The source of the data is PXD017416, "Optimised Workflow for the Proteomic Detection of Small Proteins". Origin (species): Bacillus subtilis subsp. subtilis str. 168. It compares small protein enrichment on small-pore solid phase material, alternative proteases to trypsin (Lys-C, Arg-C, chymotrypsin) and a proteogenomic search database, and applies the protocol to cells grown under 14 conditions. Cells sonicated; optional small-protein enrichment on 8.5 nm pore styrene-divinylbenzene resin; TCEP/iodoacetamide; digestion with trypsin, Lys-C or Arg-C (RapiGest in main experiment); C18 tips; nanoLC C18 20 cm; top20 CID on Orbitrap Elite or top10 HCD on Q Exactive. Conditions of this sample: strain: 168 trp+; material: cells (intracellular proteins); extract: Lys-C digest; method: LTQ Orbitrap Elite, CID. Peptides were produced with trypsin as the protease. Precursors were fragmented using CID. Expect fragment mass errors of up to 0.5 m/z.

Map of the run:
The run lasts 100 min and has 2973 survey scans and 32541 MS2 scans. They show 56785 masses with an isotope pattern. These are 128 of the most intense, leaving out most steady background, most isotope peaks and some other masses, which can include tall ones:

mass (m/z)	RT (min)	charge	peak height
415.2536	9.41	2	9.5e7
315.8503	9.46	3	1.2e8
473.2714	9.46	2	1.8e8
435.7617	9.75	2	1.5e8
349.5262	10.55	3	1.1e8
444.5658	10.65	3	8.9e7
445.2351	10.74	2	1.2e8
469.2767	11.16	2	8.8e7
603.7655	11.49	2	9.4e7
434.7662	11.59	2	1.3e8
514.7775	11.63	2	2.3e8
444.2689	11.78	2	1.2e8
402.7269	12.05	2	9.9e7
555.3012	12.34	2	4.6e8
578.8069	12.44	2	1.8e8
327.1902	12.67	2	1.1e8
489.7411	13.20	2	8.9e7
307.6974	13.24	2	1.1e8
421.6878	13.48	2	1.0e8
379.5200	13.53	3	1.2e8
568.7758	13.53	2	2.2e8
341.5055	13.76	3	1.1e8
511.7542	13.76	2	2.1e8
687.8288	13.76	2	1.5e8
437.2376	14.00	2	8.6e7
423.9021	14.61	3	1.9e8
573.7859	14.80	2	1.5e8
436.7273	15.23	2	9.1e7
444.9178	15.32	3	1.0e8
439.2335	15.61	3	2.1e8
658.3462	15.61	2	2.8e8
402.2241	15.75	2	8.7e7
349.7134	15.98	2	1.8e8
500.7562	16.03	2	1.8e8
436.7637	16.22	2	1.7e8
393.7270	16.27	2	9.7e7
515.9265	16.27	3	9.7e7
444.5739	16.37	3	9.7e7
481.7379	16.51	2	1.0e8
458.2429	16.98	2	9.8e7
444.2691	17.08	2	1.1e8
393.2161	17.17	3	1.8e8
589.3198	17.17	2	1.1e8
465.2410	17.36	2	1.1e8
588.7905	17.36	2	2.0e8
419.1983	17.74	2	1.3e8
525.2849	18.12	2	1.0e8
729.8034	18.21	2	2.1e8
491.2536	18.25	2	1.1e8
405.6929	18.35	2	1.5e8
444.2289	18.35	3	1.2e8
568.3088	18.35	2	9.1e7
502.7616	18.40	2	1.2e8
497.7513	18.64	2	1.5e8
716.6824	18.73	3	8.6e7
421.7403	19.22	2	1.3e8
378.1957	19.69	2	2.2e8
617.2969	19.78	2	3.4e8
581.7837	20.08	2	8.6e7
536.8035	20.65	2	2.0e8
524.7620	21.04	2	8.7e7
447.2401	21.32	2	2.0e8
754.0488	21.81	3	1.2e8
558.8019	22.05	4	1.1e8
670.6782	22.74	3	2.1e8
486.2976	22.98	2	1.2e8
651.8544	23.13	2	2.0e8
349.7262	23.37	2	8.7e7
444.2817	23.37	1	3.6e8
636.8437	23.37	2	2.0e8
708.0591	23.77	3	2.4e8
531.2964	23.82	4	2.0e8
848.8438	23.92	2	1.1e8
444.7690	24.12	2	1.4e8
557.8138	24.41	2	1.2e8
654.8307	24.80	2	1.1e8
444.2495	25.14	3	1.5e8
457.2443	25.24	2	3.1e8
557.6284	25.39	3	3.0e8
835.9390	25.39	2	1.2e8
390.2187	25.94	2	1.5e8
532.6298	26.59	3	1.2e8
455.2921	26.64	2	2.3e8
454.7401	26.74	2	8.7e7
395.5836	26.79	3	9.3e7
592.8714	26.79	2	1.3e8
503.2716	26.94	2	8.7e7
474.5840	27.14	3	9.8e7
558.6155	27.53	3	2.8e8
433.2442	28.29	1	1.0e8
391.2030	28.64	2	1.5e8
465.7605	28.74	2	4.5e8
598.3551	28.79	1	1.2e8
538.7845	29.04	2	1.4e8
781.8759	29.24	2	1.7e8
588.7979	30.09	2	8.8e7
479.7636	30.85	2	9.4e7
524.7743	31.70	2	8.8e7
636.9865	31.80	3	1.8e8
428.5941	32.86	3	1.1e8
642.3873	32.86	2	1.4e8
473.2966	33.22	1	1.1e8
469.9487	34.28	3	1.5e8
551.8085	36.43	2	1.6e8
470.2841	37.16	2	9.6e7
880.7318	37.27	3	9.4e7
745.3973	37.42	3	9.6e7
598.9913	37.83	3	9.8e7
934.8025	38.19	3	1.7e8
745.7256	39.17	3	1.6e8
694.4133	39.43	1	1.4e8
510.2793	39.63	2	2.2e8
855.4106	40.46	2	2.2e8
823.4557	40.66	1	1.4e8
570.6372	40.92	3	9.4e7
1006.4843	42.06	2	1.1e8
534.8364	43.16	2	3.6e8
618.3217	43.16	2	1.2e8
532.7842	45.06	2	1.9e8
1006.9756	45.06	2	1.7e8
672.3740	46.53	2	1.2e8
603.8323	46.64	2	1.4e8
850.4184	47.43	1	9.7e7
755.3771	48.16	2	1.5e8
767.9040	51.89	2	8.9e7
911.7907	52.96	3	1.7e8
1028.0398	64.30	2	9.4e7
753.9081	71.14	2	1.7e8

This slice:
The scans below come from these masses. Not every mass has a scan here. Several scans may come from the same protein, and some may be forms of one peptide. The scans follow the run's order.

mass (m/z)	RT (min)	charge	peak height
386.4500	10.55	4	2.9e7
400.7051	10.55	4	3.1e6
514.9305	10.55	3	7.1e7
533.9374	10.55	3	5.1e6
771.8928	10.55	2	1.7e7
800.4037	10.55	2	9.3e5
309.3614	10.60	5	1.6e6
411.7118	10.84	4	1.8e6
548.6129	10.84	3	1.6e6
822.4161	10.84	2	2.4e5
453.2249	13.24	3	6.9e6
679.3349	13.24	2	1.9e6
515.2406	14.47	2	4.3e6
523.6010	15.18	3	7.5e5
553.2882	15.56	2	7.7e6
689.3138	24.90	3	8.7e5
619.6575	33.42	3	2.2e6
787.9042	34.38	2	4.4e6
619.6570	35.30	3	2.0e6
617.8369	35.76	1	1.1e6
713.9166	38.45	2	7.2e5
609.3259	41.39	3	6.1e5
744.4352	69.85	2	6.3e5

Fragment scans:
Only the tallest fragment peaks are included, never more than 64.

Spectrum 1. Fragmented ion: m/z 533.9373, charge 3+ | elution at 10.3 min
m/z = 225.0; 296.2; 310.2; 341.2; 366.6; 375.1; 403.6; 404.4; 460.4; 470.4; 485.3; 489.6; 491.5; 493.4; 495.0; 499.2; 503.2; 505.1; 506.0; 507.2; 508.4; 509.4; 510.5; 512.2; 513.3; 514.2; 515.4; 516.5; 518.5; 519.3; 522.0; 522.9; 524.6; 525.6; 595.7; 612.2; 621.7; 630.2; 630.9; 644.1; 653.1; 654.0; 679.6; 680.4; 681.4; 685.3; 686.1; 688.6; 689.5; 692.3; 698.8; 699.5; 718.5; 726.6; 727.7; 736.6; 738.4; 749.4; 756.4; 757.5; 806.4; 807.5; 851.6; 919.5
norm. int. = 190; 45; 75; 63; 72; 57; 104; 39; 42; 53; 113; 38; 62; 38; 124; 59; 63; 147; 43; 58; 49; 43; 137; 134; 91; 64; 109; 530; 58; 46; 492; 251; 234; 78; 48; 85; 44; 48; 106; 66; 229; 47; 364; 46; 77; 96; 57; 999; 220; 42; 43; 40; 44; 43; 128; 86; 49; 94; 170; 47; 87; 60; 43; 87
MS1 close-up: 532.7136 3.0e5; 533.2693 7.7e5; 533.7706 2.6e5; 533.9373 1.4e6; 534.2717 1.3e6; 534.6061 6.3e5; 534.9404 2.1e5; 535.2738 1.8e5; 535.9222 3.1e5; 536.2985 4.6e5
Fragment annotation: 513.3 is y4; 612.2 is y5; 749.4 is y6; 806.4 is y7; 403.6 is y7 2+; 919.5 is y8; 653.1 is y12 2+; 688.6 is y13 2+; 505.1 is y14 3+; 225.0 is b2; 296.2 is b3; 681.4 is b7; 851.6 is b9; 495.0 is b10 2+; 727.7 is b14 2+; 679.6 is y13-H2O 2+
Peptide matches:
1. SHANIGTIGHVD(cam)HGK, tentative
2. SHANIGTIGHVDH(cam)GK, speculative
Protein: Elongation factor Tu (tuf, P33166), if the peptide is right

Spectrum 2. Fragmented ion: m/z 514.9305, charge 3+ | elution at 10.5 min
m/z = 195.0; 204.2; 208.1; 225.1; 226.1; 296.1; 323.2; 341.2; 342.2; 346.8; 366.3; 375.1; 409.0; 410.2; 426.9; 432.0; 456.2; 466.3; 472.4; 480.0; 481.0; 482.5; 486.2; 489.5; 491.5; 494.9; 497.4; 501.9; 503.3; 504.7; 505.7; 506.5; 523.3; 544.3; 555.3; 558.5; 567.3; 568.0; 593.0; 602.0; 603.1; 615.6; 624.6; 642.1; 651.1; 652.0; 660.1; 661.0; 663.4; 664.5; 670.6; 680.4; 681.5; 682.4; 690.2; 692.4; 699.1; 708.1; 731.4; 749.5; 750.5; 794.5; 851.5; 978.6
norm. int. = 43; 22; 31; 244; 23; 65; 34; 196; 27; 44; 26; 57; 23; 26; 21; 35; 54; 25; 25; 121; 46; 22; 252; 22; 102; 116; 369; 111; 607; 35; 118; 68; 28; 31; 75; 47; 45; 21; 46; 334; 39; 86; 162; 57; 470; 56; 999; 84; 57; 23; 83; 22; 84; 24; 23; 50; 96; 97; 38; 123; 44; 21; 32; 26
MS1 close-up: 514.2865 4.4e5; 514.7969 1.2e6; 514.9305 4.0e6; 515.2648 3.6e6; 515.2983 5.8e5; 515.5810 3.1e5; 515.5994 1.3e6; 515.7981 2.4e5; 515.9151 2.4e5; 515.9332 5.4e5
Fragment annotation: 204.2 is y2; 341.2 is y3; 456.2 is y4; 555.3 is y5; 692.4 is y6; 749.5 is y7; 567.3 is y11 2+; 624.6 is y12 2+; 660.1 is y13 2+; 225.1 is b2; 296.1 is b3; 410.2 is b4; 523.3 is b5; 681.5 is b7; 794.5 is b8; 851.5 is b9; 494.9 is b10 2+; 544.3 is b11 2+; 602.0 is b12 2+; 670.6 is b13 2+; 699.1 is b14 2+; 323.2 is y3-H2O; 731.4 is y7-H2O; 501.9 is y10-H2O 2+; 651.1 is y13-H2O 2+; 682.4 is b7 13C; 750.5 is y7 13C
Peptide matches:
1. SHANIGTIGHVDHGK, firm
Protein: Elongation factor Tu (tuf, P33166)

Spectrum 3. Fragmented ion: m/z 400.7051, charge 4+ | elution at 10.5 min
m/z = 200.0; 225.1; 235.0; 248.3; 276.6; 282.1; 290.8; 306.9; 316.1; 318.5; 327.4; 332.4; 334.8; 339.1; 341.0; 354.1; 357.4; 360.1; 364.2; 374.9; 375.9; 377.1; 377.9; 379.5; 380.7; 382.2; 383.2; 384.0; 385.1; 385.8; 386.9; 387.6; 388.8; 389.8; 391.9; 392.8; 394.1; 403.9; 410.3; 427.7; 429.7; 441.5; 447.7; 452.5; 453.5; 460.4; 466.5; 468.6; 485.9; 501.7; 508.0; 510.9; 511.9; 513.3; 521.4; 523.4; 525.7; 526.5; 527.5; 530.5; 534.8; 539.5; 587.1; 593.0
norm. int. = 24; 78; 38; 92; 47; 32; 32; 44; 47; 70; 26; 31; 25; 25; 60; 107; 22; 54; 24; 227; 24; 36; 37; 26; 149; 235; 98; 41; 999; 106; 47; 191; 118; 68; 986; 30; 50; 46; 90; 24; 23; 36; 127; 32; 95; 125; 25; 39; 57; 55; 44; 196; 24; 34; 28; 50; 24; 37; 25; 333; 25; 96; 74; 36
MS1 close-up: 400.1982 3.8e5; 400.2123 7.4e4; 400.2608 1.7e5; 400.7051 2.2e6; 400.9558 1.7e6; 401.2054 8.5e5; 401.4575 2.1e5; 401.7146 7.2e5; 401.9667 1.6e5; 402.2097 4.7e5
Fragment annotation: 513.3 is y4; 460.4 is y8 2+; 510.9 is y9 2+; 539.5 is y10 2+; 225.1 is b2; 410.3 is b4; 530.5 is y10-H2O 2+; 382.2 is a4
Peptide matches:
1. SHANIGTIGHVDH(cam)GK, tentative
2. SHANIGTIGHVD(cam)HGK, speculative
3. SHANIGTIGH(cam)VDHGK, speculative
Protein: Elongation factor Tu (tuf, P33166), if the peptide is right

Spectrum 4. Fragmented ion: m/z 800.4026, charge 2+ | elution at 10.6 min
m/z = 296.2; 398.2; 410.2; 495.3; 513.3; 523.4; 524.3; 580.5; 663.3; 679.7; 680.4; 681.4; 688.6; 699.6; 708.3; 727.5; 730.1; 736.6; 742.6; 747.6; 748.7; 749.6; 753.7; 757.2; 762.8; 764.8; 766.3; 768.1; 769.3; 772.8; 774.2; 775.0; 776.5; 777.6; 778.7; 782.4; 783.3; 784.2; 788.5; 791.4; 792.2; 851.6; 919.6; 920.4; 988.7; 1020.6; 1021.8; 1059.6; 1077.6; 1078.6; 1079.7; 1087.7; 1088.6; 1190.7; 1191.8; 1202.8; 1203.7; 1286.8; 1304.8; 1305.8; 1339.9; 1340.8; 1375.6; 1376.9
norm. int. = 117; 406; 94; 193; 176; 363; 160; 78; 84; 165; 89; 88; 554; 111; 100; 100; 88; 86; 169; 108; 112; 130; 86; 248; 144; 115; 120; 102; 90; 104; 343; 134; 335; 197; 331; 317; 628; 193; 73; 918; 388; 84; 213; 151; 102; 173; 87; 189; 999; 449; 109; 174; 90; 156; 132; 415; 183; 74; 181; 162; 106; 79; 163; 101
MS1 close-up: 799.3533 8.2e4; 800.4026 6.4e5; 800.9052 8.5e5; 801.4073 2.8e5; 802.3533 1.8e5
Against scan 2, the neutral mass is about 57.02 Da heavier. Recurring here: that scan's b3, b4, b5 and b9. Moved by the same mass, divided by the ion's charge: that scan's b14 2+ to 727.5, y3 to 398.2, y4 to 513.3, y6 to 749.6, y13 2+ to 688.6.
Fragment annotation: 398.2 is y3; 513.3 is y4; 749.6 is y6; 919.6 is y8; 1020.6 is y9; 1077.6 is y10; 1190.7 is y11; 1304.8 is y12; 688.6 is y13 2+; 757.2 is y14 2+; 296.2 is b3; 410.2 is b4; 523.4 is b5; 580.5 is b6; 851.6 is b9; 988.7 is b10; 1087.7 is b11; 1202.8 is b12; 727.5 is b14 2+; 788.5 is y7-H2O; 1286.8 is y12-H2O; 776.5 is b8-H2O; 791.4 is parent-H2O 2+; 524.3 is b5 13C; 777.6 is b8-H2O 13C; 920.4 is y8 13C; 1021.8 is y9 13C; 1078.6 is y10 13C; 1088.6 is b11 13C; 1191.8 is y11 13C; 1203.7 is b12 13C; 1305.8 is y12 13C
Peptide matches:
1. SHANIGTIGHVDH(cam)GK, fair
Protein: Elongation factor Tu (tuf, P33166), if the peptide is right

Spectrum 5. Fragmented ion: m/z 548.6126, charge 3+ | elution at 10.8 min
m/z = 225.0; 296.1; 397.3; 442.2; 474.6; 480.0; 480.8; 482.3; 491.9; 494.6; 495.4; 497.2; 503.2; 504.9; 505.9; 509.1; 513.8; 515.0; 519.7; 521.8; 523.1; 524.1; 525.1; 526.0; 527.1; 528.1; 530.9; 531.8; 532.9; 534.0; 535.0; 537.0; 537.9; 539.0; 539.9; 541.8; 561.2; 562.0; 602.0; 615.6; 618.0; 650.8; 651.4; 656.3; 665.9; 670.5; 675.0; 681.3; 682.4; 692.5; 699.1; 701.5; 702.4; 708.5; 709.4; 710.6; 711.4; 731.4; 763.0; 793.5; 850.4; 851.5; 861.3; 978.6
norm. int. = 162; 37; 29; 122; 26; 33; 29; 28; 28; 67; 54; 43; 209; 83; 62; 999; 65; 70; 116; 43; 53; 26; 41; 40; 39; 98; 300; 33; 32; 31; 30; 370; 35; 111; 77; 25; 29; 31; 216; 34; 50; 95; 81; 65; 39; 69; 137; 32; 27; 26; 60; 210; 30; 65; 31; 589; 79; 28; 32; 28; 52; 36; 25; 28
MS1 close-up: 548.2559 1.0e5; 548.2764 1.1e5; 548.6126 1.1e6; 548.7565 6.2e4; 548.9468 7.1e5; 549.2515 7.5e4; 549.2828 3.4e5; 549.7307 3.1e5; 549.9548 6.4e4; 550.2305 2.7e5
Against scan 2, this peptide measures about 101.05 Da heavier. Recurring here: scan 2's b2, b3, b7, b12 2+ and b13 2+. Shifted by that mass, divided by the ion's charge: that scan's y3 to 442.2 (y4 here), y5 to 656.3 (y6 here), y7 to 850.4 (y8 here), y12 2+ to 675.0 (y13 2+ here), y13 2+ to 710.6 (y14 2+ here).
Fragment annotation: 442.2 is y4; 656.3 is y6; 850.4 is y8; 482.3 is y9 2+; 675.0 is y13 2+; 710.6 is y14 2+; 519.7 is y15 3+; 225.0 is b2; 296.1 is b3; 681.3 is b7; 602.0 is b12 2+; 670.5 is b13 2+; 763.0 is b15 2+; 509.1 is b15 3+; 701.5 is y14-H2O 2+
Peptide matches:
1. SHANIGTIGHVDHGKT, firm
Protein: Elongation factor Tu (tuf, P33166)

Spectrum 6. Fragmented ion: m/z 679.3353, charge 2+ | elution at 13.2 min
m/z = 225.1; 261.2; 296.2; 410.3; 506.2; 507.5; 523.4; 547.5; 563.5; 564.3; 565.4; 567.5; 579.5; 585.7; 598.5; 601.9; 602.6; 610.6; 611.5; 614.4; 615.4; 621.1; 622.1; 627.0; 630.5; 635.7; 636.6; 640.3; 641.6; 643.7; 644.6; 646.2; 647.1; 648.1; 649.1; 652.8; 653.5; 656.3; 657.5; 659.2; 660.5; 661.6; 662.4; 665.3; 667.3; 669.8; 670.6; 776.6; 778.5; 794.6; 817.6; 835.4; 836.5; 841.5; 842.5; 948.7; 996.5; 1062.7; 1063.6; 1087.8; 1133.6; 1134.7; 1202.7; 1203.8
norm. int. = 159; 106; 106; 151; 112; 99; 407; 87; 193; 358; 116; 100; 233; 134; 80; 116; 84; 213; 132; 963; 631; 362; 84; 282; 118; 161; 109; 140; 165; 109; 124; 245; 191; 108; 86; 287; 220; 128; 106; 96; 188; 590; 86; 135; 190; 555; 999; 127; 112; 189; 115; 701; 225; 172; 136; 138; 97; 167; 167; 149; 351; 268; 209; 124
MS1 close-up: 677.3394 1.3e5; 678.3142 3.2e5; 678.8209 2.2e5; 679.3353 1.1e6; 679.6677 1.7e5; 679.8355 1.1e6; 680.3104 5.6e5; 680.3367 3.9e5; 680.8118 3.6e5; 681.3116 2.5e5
Compared with scan 2, the neutral mass is about 185.11 Da lighter. The peaks in common include scan 2's b2, b3, b4, b5 and b8. Shifted by that mass, divided by the ion's charge: that scan's y7 to 564.3 (y5 here), y13 2+ to 567.5 (y11 2+ here).
Fragment annotation: 564.3 is y5; 778.5 is y7; 835.4 is y8; 1062.7 is y10; 1133.6 is y11; 567.5 is y11 2+; 225.1 is b2; 296.2 is b3; 410.3 is b4; 523.4 is b5; 794.6 is b8; 1087.8 is b11; 1202.7 is b12; 506.2 is b5-NH3; 776.6 is b8-H2O; 670.6 is parent-H2O 2+; 565.4 is y5 13C; 836.5 is y8 13C; 1134.7 is y11 13C; 1203.8 is b12 13C
Peptide matches:
1. SHANIGTIGHVDH, firm
Protein: Elongation factor Tu (tuf, P33166)

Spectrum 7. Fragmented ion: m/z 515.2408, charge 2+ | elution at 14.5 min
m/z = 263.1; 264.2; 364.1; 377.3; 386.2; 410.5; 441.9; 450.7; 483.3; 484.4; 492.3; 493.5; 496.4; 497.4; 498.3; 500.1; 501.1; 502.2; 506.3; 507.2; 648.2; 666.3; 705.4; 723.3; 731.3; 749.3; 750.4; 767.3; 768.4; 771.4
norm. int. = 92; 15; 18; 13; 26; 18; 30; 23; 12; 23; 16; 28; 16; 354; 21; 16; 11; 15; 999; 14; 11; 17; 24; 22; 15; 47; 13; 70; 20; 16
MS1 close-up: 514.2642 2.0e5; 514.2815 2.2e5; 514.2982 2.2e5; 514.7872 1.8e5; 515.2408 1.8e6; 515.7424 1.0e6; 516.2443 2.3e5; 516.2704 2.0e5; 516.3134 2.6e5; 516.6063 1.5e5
Fragment annotation: 263.1 is y2; 386.2 is y7 2+; 450.7 is y8 2+; 767.3 is b7; 441.9 is y8-H2O 2+; 749.3 is b7-H2O; 506.3 is parent-H2O 2+; 750.4 is b7-H2O 13C; 768.4 is b7 13C
Peptide matches:
1. EEGGRHTPF, firm
Protein: Elongation factor Tu (tuf, P33166)

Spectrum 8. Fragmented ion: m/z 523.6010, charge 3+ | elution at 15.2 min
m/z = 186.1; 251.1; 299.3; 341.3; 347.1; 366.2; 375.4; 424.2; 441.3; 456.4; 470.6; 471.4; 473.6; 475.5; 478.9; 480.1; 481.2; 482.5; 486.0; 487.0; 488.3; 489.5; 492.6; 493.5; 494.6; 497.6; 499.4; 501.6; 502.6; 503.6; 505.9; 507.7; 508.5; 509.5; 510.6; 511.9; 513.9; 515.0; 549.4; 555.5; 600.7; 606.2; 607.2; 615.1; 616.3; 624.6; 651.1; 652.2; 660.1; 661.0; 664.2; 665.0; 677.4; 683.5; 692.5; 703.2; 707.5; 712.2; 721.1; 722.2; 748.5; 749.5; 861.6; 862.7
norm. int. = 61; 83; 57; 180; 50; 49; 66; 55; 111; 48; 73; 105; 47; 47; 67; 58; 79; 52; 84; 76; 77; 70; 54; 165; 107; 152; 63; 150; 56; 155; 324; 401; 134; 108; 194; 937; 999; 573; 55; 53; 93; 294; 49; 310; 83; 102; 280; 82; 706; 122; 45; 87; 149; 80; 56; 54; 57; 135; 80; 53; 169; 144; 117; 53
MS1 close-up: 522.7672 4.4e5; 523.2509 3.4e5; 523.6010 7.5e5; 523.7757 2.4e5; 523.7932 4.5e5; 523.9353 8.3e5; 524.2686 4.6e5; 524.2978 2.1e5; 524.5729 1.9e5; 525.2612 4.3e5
Against scan 2, the neutral mass is about 26.01 Da heavier. Shared peaks include that scan's y3, y4, y5, y6, y12 2+ and y13 2+. Shifted by that mass, divided by the ion's charge: that scan's b2 to 251.1, b5 to 549.4, b7 to 707.5, b10 2+ to 507.7, b12 2+ to 615.1.
Fragment annotation: 341.3 is y3; 456.4 is y4; 555.5 is y5; 692.5 is y6; 375.4 is y7 2+; 624.6 is y12 2+; 660.1 is y13 2+; 251.1 is b2; 549.4 is b5; 707.5 is b7; 507.7 is b10 2+; 615.1 is b12 2+; 683.5 is b13 2+; 712.2 is b14 2+; 651.1 is y13-H2O 2+
Peptide matches:
1. (+26)-SHANIGTIGHVDHGK, fair
Protein: Elongation factor Tu (tuf, P33166), if the peptide is right

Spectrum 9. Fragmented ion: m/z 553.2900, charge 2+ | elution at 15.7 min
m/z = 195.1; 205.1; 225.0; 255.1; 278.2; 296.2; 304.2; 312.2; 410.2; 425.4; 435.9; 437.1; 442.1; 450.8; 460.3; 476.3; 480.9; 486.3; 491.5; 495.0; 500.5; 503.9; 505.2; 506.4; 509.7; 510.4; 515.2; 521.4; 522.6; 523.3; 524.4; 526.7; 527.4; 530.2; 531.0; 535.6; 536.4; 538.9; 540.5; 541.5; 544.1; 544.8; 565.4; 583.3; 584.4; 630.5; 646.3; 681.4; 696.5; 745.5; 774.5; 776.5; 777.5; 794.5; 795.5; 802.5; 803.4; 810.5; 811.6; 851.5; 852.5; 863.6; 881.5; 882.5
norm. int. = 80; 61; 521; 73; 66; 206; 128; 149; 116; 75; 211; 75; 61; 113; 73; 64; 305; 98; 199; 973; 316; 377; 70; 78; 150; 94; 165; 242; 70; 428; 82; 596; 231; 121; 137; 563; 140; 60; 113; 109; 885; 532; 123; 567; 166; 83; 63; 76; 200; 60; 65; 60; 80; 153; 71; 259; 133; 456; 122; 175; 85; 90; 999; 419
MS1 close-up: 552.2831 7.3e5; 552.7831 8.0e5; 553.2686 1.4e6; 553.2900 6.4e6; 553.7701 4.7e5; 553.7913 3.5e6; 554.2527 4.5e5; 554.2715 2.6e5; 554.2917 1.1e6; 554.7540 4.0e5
Relative to scan 6, the neutral mass is about 252.09 Da lighter. Recurring here: scan 6's b2, b3, b4, b5 and b8. Shifted by that mass: that scan's y5 to 312.2 (y3 here), y8 to 583.3 (y6 here), y10 to 810.5 (y8 here), y11 to 881.5 (y9 here).
Fragment annotation: 255.1 is y2; 312.2 is y3; 425.4 is y4; 583.3 is y6; 696.5 is y7; 810.5 is y8; 881.5 is y9; 509.7 is y10 2+; 225.0 is b2; 296.2 is b3; 410.2 is b4; 523.3 is b5; 681.4 is b7; 794.5 is b8; 851.5 is b9; 495.0 is b10 2+; 278.2 is b3-H2O; 505.2 is b5-H2O; 506.4 is b5-NH3; 776.5 is b8-H2O; 777.5 is b8-NH3; 544.1 is parent-H2O 2+; 524.4 is b5 13C; 584.4 is y6 13C; 795.5 is b8 13C; 811.6 is y8 13C; 852.5 is b9 13C; 882.5 is y9 13C
Peptide matches:
1. SHANIGTIGHV, firm
Protein: Elongation factor Tu (tuf, P33166)

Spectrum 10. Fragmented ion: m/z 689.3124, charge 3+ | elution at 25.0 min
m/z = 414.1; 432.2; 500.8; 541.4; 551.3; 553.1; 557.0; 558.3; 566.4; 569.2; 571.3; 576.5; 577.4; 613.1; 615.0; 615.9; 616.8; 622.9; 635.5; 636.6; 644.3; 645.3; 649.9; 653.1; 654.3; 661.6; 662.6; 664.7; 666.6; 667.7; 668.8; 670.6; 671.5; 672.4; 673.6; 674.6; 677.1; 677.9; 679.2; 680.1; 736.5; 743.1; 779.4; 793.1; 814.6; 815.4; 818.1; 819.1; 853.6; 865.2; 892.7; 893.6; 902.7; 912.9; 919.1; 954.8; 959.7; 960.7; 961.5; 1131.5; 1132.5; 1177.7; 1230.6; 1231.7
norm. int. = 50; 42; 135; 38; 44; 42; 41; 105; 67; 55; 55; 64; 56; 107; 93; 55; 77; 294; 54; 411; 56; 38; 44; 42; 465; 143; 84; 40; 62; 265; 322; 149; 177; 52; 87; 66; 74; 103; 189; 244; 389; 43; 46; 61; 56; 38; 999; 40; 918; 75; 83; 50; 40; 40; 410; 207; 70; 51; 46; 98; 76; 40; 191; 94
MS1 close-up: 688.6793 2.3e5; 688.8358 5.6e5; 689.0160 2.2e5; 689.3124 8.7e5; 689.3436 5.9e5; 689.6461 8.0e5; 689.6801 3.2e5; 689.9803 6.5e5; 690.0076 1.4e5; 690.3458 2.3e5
Fragment annotation: 500.8 is y8 2+; 558.3 is y9 2+; 615.0 is y10 2+; 679.2 is y11 2+; 736.5 is y12 2+; 818.1 is y13 2+; 853.6 is y14 2+; 919.1 is y15 2+; 613.1 is y15 3+; 954.8 is y16 2+; 636.6 is y16 3+; 432.2 is b5; 571.3 is y4-H2O; 414.1 is b5-H2O; 670.6 is y17 3+ or y11-NH3 2+
Peptide matches:
1. GTAMAYDQIDGAPE(cam)ERER, speculative
2. GTAMAYDQIDGAPEE(cam)RER, speculative
3. GTAMAYDQIDGAPEERE(cam)R, speculative
Protein: Elongation factor Tu (tuf, P33166), if the peptide is right

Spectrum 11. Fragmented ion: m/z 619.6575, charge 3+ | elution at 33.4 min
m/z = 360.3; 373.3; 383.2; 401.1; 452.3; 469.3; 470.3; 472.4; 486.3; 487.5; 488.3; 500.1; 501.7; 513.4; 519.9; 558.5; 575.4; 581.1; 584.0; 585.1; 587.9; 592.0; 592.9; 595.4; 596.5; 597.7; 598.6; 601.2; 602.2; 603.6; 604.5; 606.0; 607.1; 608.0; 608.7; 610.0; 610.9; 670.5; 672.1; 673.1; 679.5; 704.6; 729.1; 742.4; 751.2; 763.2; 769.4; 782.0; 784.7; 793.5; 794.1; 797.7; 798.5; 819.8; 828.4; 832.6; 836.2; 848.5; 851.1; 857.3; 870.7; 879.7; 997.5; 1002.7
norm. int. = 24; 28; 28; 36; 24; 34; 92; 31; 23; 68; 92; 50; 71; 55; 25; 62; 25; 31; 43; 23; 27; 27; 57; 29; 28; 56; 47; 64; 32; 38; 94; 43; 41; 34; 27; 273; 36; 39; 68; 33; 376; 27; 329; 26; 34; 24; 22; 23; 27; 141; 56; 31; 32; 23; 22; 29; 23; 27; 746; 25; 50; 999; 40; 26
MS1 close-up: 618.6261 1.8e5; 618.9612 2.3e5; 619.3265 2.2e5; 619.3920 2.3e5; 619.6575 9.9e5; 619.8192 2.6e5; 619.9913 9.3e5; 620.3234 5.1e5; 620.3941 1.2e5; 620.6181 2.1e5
Fragment annotation: 575.4 is y4; 832.6 is y6; 679.5 is y11 2+; 729.1 is y12 2+; 793.5 is y13 2+; 851.1 is y14 2+; 879.7 is y15 2+; 401.1 is b4; 742.4 is b7
Peptide matches:
1. VGDEVEIIGLQEE(cam)NKK, tentative
2. VGDEVEIIGLQE(cam)ENKK, speculative
3. VGDEVEIIGLQEENK(cam)K, speculative
Protein: Elongation factor Tu (tuf, P33166), if the peptide is right

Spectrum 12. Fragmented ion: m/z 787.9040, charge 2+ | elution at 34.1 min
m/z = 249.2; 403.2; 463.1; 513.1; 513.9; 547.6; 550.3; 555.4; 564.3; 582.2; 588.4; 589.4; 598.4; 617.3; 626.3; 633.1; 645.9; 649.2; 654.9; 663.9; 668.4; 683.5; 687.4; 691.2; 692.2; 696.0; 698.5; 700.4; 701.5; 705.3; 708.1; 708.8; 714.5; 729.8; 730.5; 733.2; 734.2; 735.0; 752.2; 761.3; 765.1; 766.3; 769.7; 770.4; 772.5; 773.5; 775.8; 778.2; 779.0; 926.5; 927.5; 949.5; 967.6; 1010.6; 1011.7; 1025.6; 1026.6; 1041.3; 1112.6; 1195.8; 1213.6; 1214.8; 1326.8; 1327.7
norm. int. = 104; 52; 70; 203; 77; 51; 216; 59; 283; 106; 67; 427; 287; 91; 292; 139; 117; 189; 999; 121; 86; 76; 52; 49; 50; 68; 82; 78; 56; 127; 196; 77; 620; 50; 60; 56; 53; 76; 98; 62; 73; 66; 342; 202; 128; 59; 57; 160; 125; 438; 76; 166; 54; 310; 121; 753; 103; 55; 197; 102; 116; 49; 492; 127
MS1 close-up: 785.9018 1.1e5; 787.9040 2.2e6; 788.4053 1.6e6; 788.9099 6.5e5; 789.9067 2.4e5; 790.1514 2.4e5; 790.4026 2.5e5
Fragment annotation: 249.2 is y2; 463.1 is y4; 550.3 is y5; 649.2 is y6; 949.5 is y10; 626.3 is b6; 683.5 is b7; 770.4 is b8; 926.5 is b10; 1025.6 is b11; 1112.6 is b12; 1213.6 is b13; 1326.8 is b14; 663.9 is b14 2+; 714.5 is b15 2+; 730.5 is y7-H2O; 598.4 is a6 or b13-H2O 2+; 927.5 is b10 13C; 1026.6 is b11 13C; 1327.7 is b14 13C
Peptide matches:
1. (+26)-EGGRTVGSGVVSTITE, fair
Protein: Elongation factor Tu (tuf, P33166), if the peptide is right

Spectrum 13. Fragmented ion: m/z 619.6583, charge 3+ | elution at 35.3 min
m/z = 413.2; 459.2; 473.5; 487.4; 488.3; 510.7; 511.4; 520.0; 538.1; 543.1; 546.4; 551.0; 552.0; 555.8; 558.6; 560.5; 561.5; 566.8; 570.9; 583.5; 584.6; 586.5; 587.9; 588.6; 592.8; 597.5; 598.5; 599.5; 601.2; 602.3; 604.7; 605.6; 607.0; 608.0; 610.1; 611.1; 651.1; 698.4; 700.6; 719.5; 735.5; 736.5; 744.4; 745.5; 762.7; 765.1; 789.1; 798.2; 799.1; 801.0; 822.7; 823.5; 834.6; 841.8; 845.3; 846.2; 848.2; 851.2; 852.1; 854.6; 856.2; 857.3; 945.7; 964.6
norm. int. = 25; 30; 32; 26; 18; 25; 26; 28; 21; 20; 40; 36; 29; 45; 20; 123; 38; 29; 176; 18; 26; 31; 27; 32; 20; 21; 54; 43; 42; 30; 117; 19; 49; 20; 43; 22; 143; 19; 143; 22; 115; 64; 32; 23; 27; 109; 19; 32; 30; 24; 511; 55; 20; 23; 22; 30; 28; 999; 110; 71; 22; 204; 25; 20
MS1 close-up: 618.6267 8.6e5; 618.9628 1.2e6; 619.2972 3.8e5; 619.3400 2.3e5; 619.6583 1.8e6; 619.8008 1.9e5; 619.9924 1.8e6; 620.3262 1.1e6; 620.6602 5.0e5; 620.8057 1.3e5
Fragment annotation: 651.1 is y11 2+; 700.6 is y12 2+; 765.1 is y13 2+; 822.7 is y14 2+; 851.2 is y15 2+
Peptide matches:
1. (cam)-VGDEVEIIGLQEENKK, fair
2. VGD(cam)EVEIIGLQEENKK, speculative
Protein: Elongation factor Tu (tuf, P33166), if the peptide is right

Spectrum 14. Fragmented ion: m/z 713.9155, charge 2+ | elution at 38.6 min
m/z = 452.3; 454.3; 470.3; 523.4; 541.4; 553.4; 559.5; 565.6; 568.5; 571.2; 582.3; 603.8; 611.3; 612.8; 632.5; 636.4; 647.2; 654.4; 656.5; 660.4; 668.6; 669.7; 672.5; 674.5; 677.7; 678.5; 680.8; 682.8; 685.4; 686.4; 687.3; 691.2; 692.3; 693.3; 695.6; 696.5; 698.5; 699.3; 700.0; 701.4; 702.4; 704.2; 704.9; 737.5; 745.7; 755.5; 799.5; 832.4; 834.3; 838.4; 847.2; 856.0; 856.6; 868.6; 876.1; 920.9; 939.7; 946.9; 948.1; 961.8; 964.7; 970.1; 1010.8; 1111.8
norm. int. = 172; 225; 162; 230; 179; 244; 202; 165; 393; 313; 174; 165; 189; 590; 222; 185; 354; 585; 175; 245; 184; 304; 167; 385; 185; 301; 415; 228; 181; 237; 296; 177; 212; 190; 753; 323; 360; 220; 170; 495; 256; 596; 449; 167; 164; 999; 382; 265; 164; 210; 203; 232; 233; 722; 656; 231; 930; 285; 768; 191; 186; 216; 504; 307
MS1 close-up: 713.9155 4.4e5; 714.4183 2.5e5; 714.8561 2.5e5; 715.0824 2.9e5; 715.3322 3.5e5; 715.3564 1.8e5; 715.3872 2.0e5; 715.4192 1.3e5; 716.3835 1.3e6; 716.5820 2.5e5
Fragment annotation: 454.3 is y3; 553.4 is y4; 654.4 is y5; 755.5 is y6; 868.6 is y7; 939.7 is y8; 1010.8 is y9; 1111.8 is y10; 559.5 is b6; 672.5 is b7; 737.5 is y6-H2O; 541.4 is b6-H2O; 856.6 is b9-H2O; 470.3 is b5-H2O or y8 2+; 704.9 is parent-H2O 2+
Peptide matches:
1. TTLTAAITTVLH(cam)K, fair
Protein: Elongation factor Tu (tuf, P33166), if the peptide is right

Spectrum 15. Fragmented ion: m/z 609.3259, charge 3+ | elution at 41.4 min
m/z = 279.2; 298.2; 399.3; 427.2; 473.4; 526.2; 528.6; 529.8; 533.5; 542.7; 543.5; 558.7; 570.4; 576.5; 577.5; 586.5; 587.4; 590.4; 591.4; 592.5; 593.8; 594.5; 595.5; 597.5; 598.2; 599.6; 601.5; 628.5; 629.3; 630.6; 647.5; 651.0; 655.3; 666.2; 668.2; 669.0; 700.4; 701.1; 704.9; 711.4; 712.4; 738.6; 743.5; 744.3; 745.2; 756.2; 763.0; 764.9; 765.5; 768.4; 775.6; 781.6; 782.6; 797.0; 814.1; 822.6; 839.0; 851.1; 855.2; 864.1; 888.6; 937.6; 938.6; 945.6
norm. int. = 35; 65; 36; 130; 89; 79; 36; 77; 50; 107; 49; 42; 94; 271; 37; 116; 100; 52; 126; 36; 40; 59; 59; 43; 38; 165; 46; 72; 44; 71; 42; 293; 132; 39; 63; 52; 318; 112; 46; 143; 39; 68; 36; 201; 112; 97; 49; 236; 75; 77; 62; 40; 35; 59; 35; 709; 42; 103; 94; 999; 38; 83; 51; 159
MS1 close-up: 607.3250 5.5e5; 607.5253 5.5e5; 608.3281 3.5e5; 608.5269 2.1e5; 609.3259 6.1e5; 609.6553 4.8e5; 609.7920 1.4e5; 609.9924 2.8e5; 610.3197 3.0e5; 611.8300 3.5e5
Fragment annotation: 647.5 is y5; 888.6 is y7; 945.6 is y8; 473.4 is y8 2+; 529.8 is y9 2+; 586.5 is y10 2+; 651.0 is y11 2+; 700.4 is y12 2+; 764.9 is y13 2+; 822.6 is y14 2+; 851.1 is y15 2+; 298.2 is b3; 427.2 is b4; 526.2 is b5; 655.3 is b6; 768.4 is b7
Peptide matches:
1. (+26)-VGDEVEIIGLQEENKK, good
Protein: Elongation factor Tu (tuf, P33166)

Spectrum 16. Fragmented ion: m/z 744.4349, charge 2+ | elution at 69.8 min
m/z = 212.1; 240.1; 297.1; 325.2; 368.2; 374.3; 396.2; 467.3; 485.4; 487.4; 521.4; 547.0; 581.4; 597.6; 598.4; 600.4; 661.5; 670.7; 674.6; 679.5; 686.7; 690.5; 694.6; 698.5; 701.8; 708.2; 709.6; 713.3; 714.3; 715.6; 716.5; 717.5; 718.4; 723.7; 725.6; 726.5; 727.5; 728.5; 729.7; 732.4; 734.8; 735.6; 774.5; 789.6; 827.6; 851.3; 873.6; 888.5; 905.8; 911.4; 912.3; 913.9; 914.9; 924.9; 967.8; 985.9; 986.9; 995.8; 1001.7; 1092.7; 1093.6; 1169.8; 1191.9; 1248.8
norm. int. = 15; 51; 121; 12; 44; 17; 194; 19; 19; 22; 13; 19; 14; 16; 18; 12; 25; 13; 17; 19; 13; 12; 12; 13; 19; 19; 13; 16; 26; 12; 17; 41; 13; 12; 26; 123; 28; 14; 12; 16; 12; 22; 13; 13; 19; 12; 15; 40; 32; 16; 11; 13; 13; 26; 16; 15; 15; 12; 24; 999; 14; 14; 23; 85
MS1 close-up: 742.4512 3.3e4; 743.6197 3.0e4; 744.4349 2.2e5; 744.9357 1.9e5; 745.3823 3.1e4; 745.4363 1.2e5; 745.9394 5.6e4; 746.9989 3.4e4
Fragment annotation: 1092.7 is y9; 1191.9 is y10; 1248.8 is y11; 240.1 is b2; 297.1 is b3; 396.2 is b4; 368.2 is a4; 735.6 is parent-H2O 2+; 1093.6 is y9 13C
Peptide matches:
1. (+26)-NVGVPYIVVFLNK, good
Protein: Elongation factor Tu (tuf, P33166)

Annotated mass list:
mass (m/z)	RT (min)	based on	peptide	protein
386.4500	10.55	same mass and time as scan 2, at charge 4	SHANIGTIGHVDHGK	tuf
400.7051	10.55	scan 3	SHANIGTIGHVDH(cam)GK (only a guess)	tuf, if the peptide is right
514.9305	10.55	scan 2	SHANIGTIGHVDHGK	tuf
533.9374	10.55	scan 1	SHANIGTIGHVD(cam)HGK (uncertain)	tuf, if the peptide is right
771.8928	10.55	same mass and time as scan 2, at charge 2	SHANIGTIGHVDHGK	tuf
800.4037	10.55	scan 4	SHANIGTIGHVDH(cam)GK (uncertain)	tuf, if the peptide is right
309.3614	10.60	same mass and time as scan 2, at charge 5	SHANIGTIGHVDHGK	tuf
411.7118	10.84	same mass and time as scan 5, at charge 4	SHANIGTIGHVDHGKT	tuf
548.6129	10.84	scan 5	SHANIGTIGHVDHGKT	tuf
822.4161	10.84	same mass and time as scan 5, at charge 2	SHANIGTIGHVDHGKT	tuf
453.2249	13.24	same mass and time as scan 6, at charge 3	SHANIGTIGHVDH	tuf
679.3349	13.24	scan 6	SHANIGTIGHVDH	tuf
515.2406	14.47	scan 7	EEGGRHTPF	tuf
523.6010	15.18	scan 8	(+26)-SHANIGTIGHVDHGK (uncertain)	tuf, if the peptide is right
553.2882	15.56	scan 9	SHANIGTIGHV	tuf
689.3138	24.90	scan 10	GTAMAYDQIDGAPE(cam)ERER (only a guess)	tuf, if the peptide is right
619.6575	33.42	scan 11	VGDEVEIIGLQEE(cam)NKK (only a guess)	tuf, if the peptide is right
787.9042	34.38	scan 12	(+26)-EGGRTVGSGVVSTITE (uncertain)	tuf, if the peptide is right
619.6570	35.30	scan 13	(cam)-VGDEVEIIGLQEENKK (uncertain)	tuf, if the peptide is right
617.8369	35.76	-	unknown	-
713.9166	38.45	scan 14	TTLTAAITTVLH(cam)K (uncertain)	tuf, if the peptide is right
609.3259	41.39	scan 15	(+26)-VGDEVEIIGLQEENKK	tuf
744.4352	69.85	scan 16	(+26)-NVGVPYIVVFLNK	tuf

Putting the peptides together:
- Scans 2, 5, 6, 7, 9, 15 and 16: 7 peptides of Elongation factor Tu (tuf, P33166). These scans cover residues 11-26, 126-138, 240-255 and 317-325 of its 396 residues. Scans 1, 3, 4, 8, 10, 11, 12, 13 and 14 may belong here too.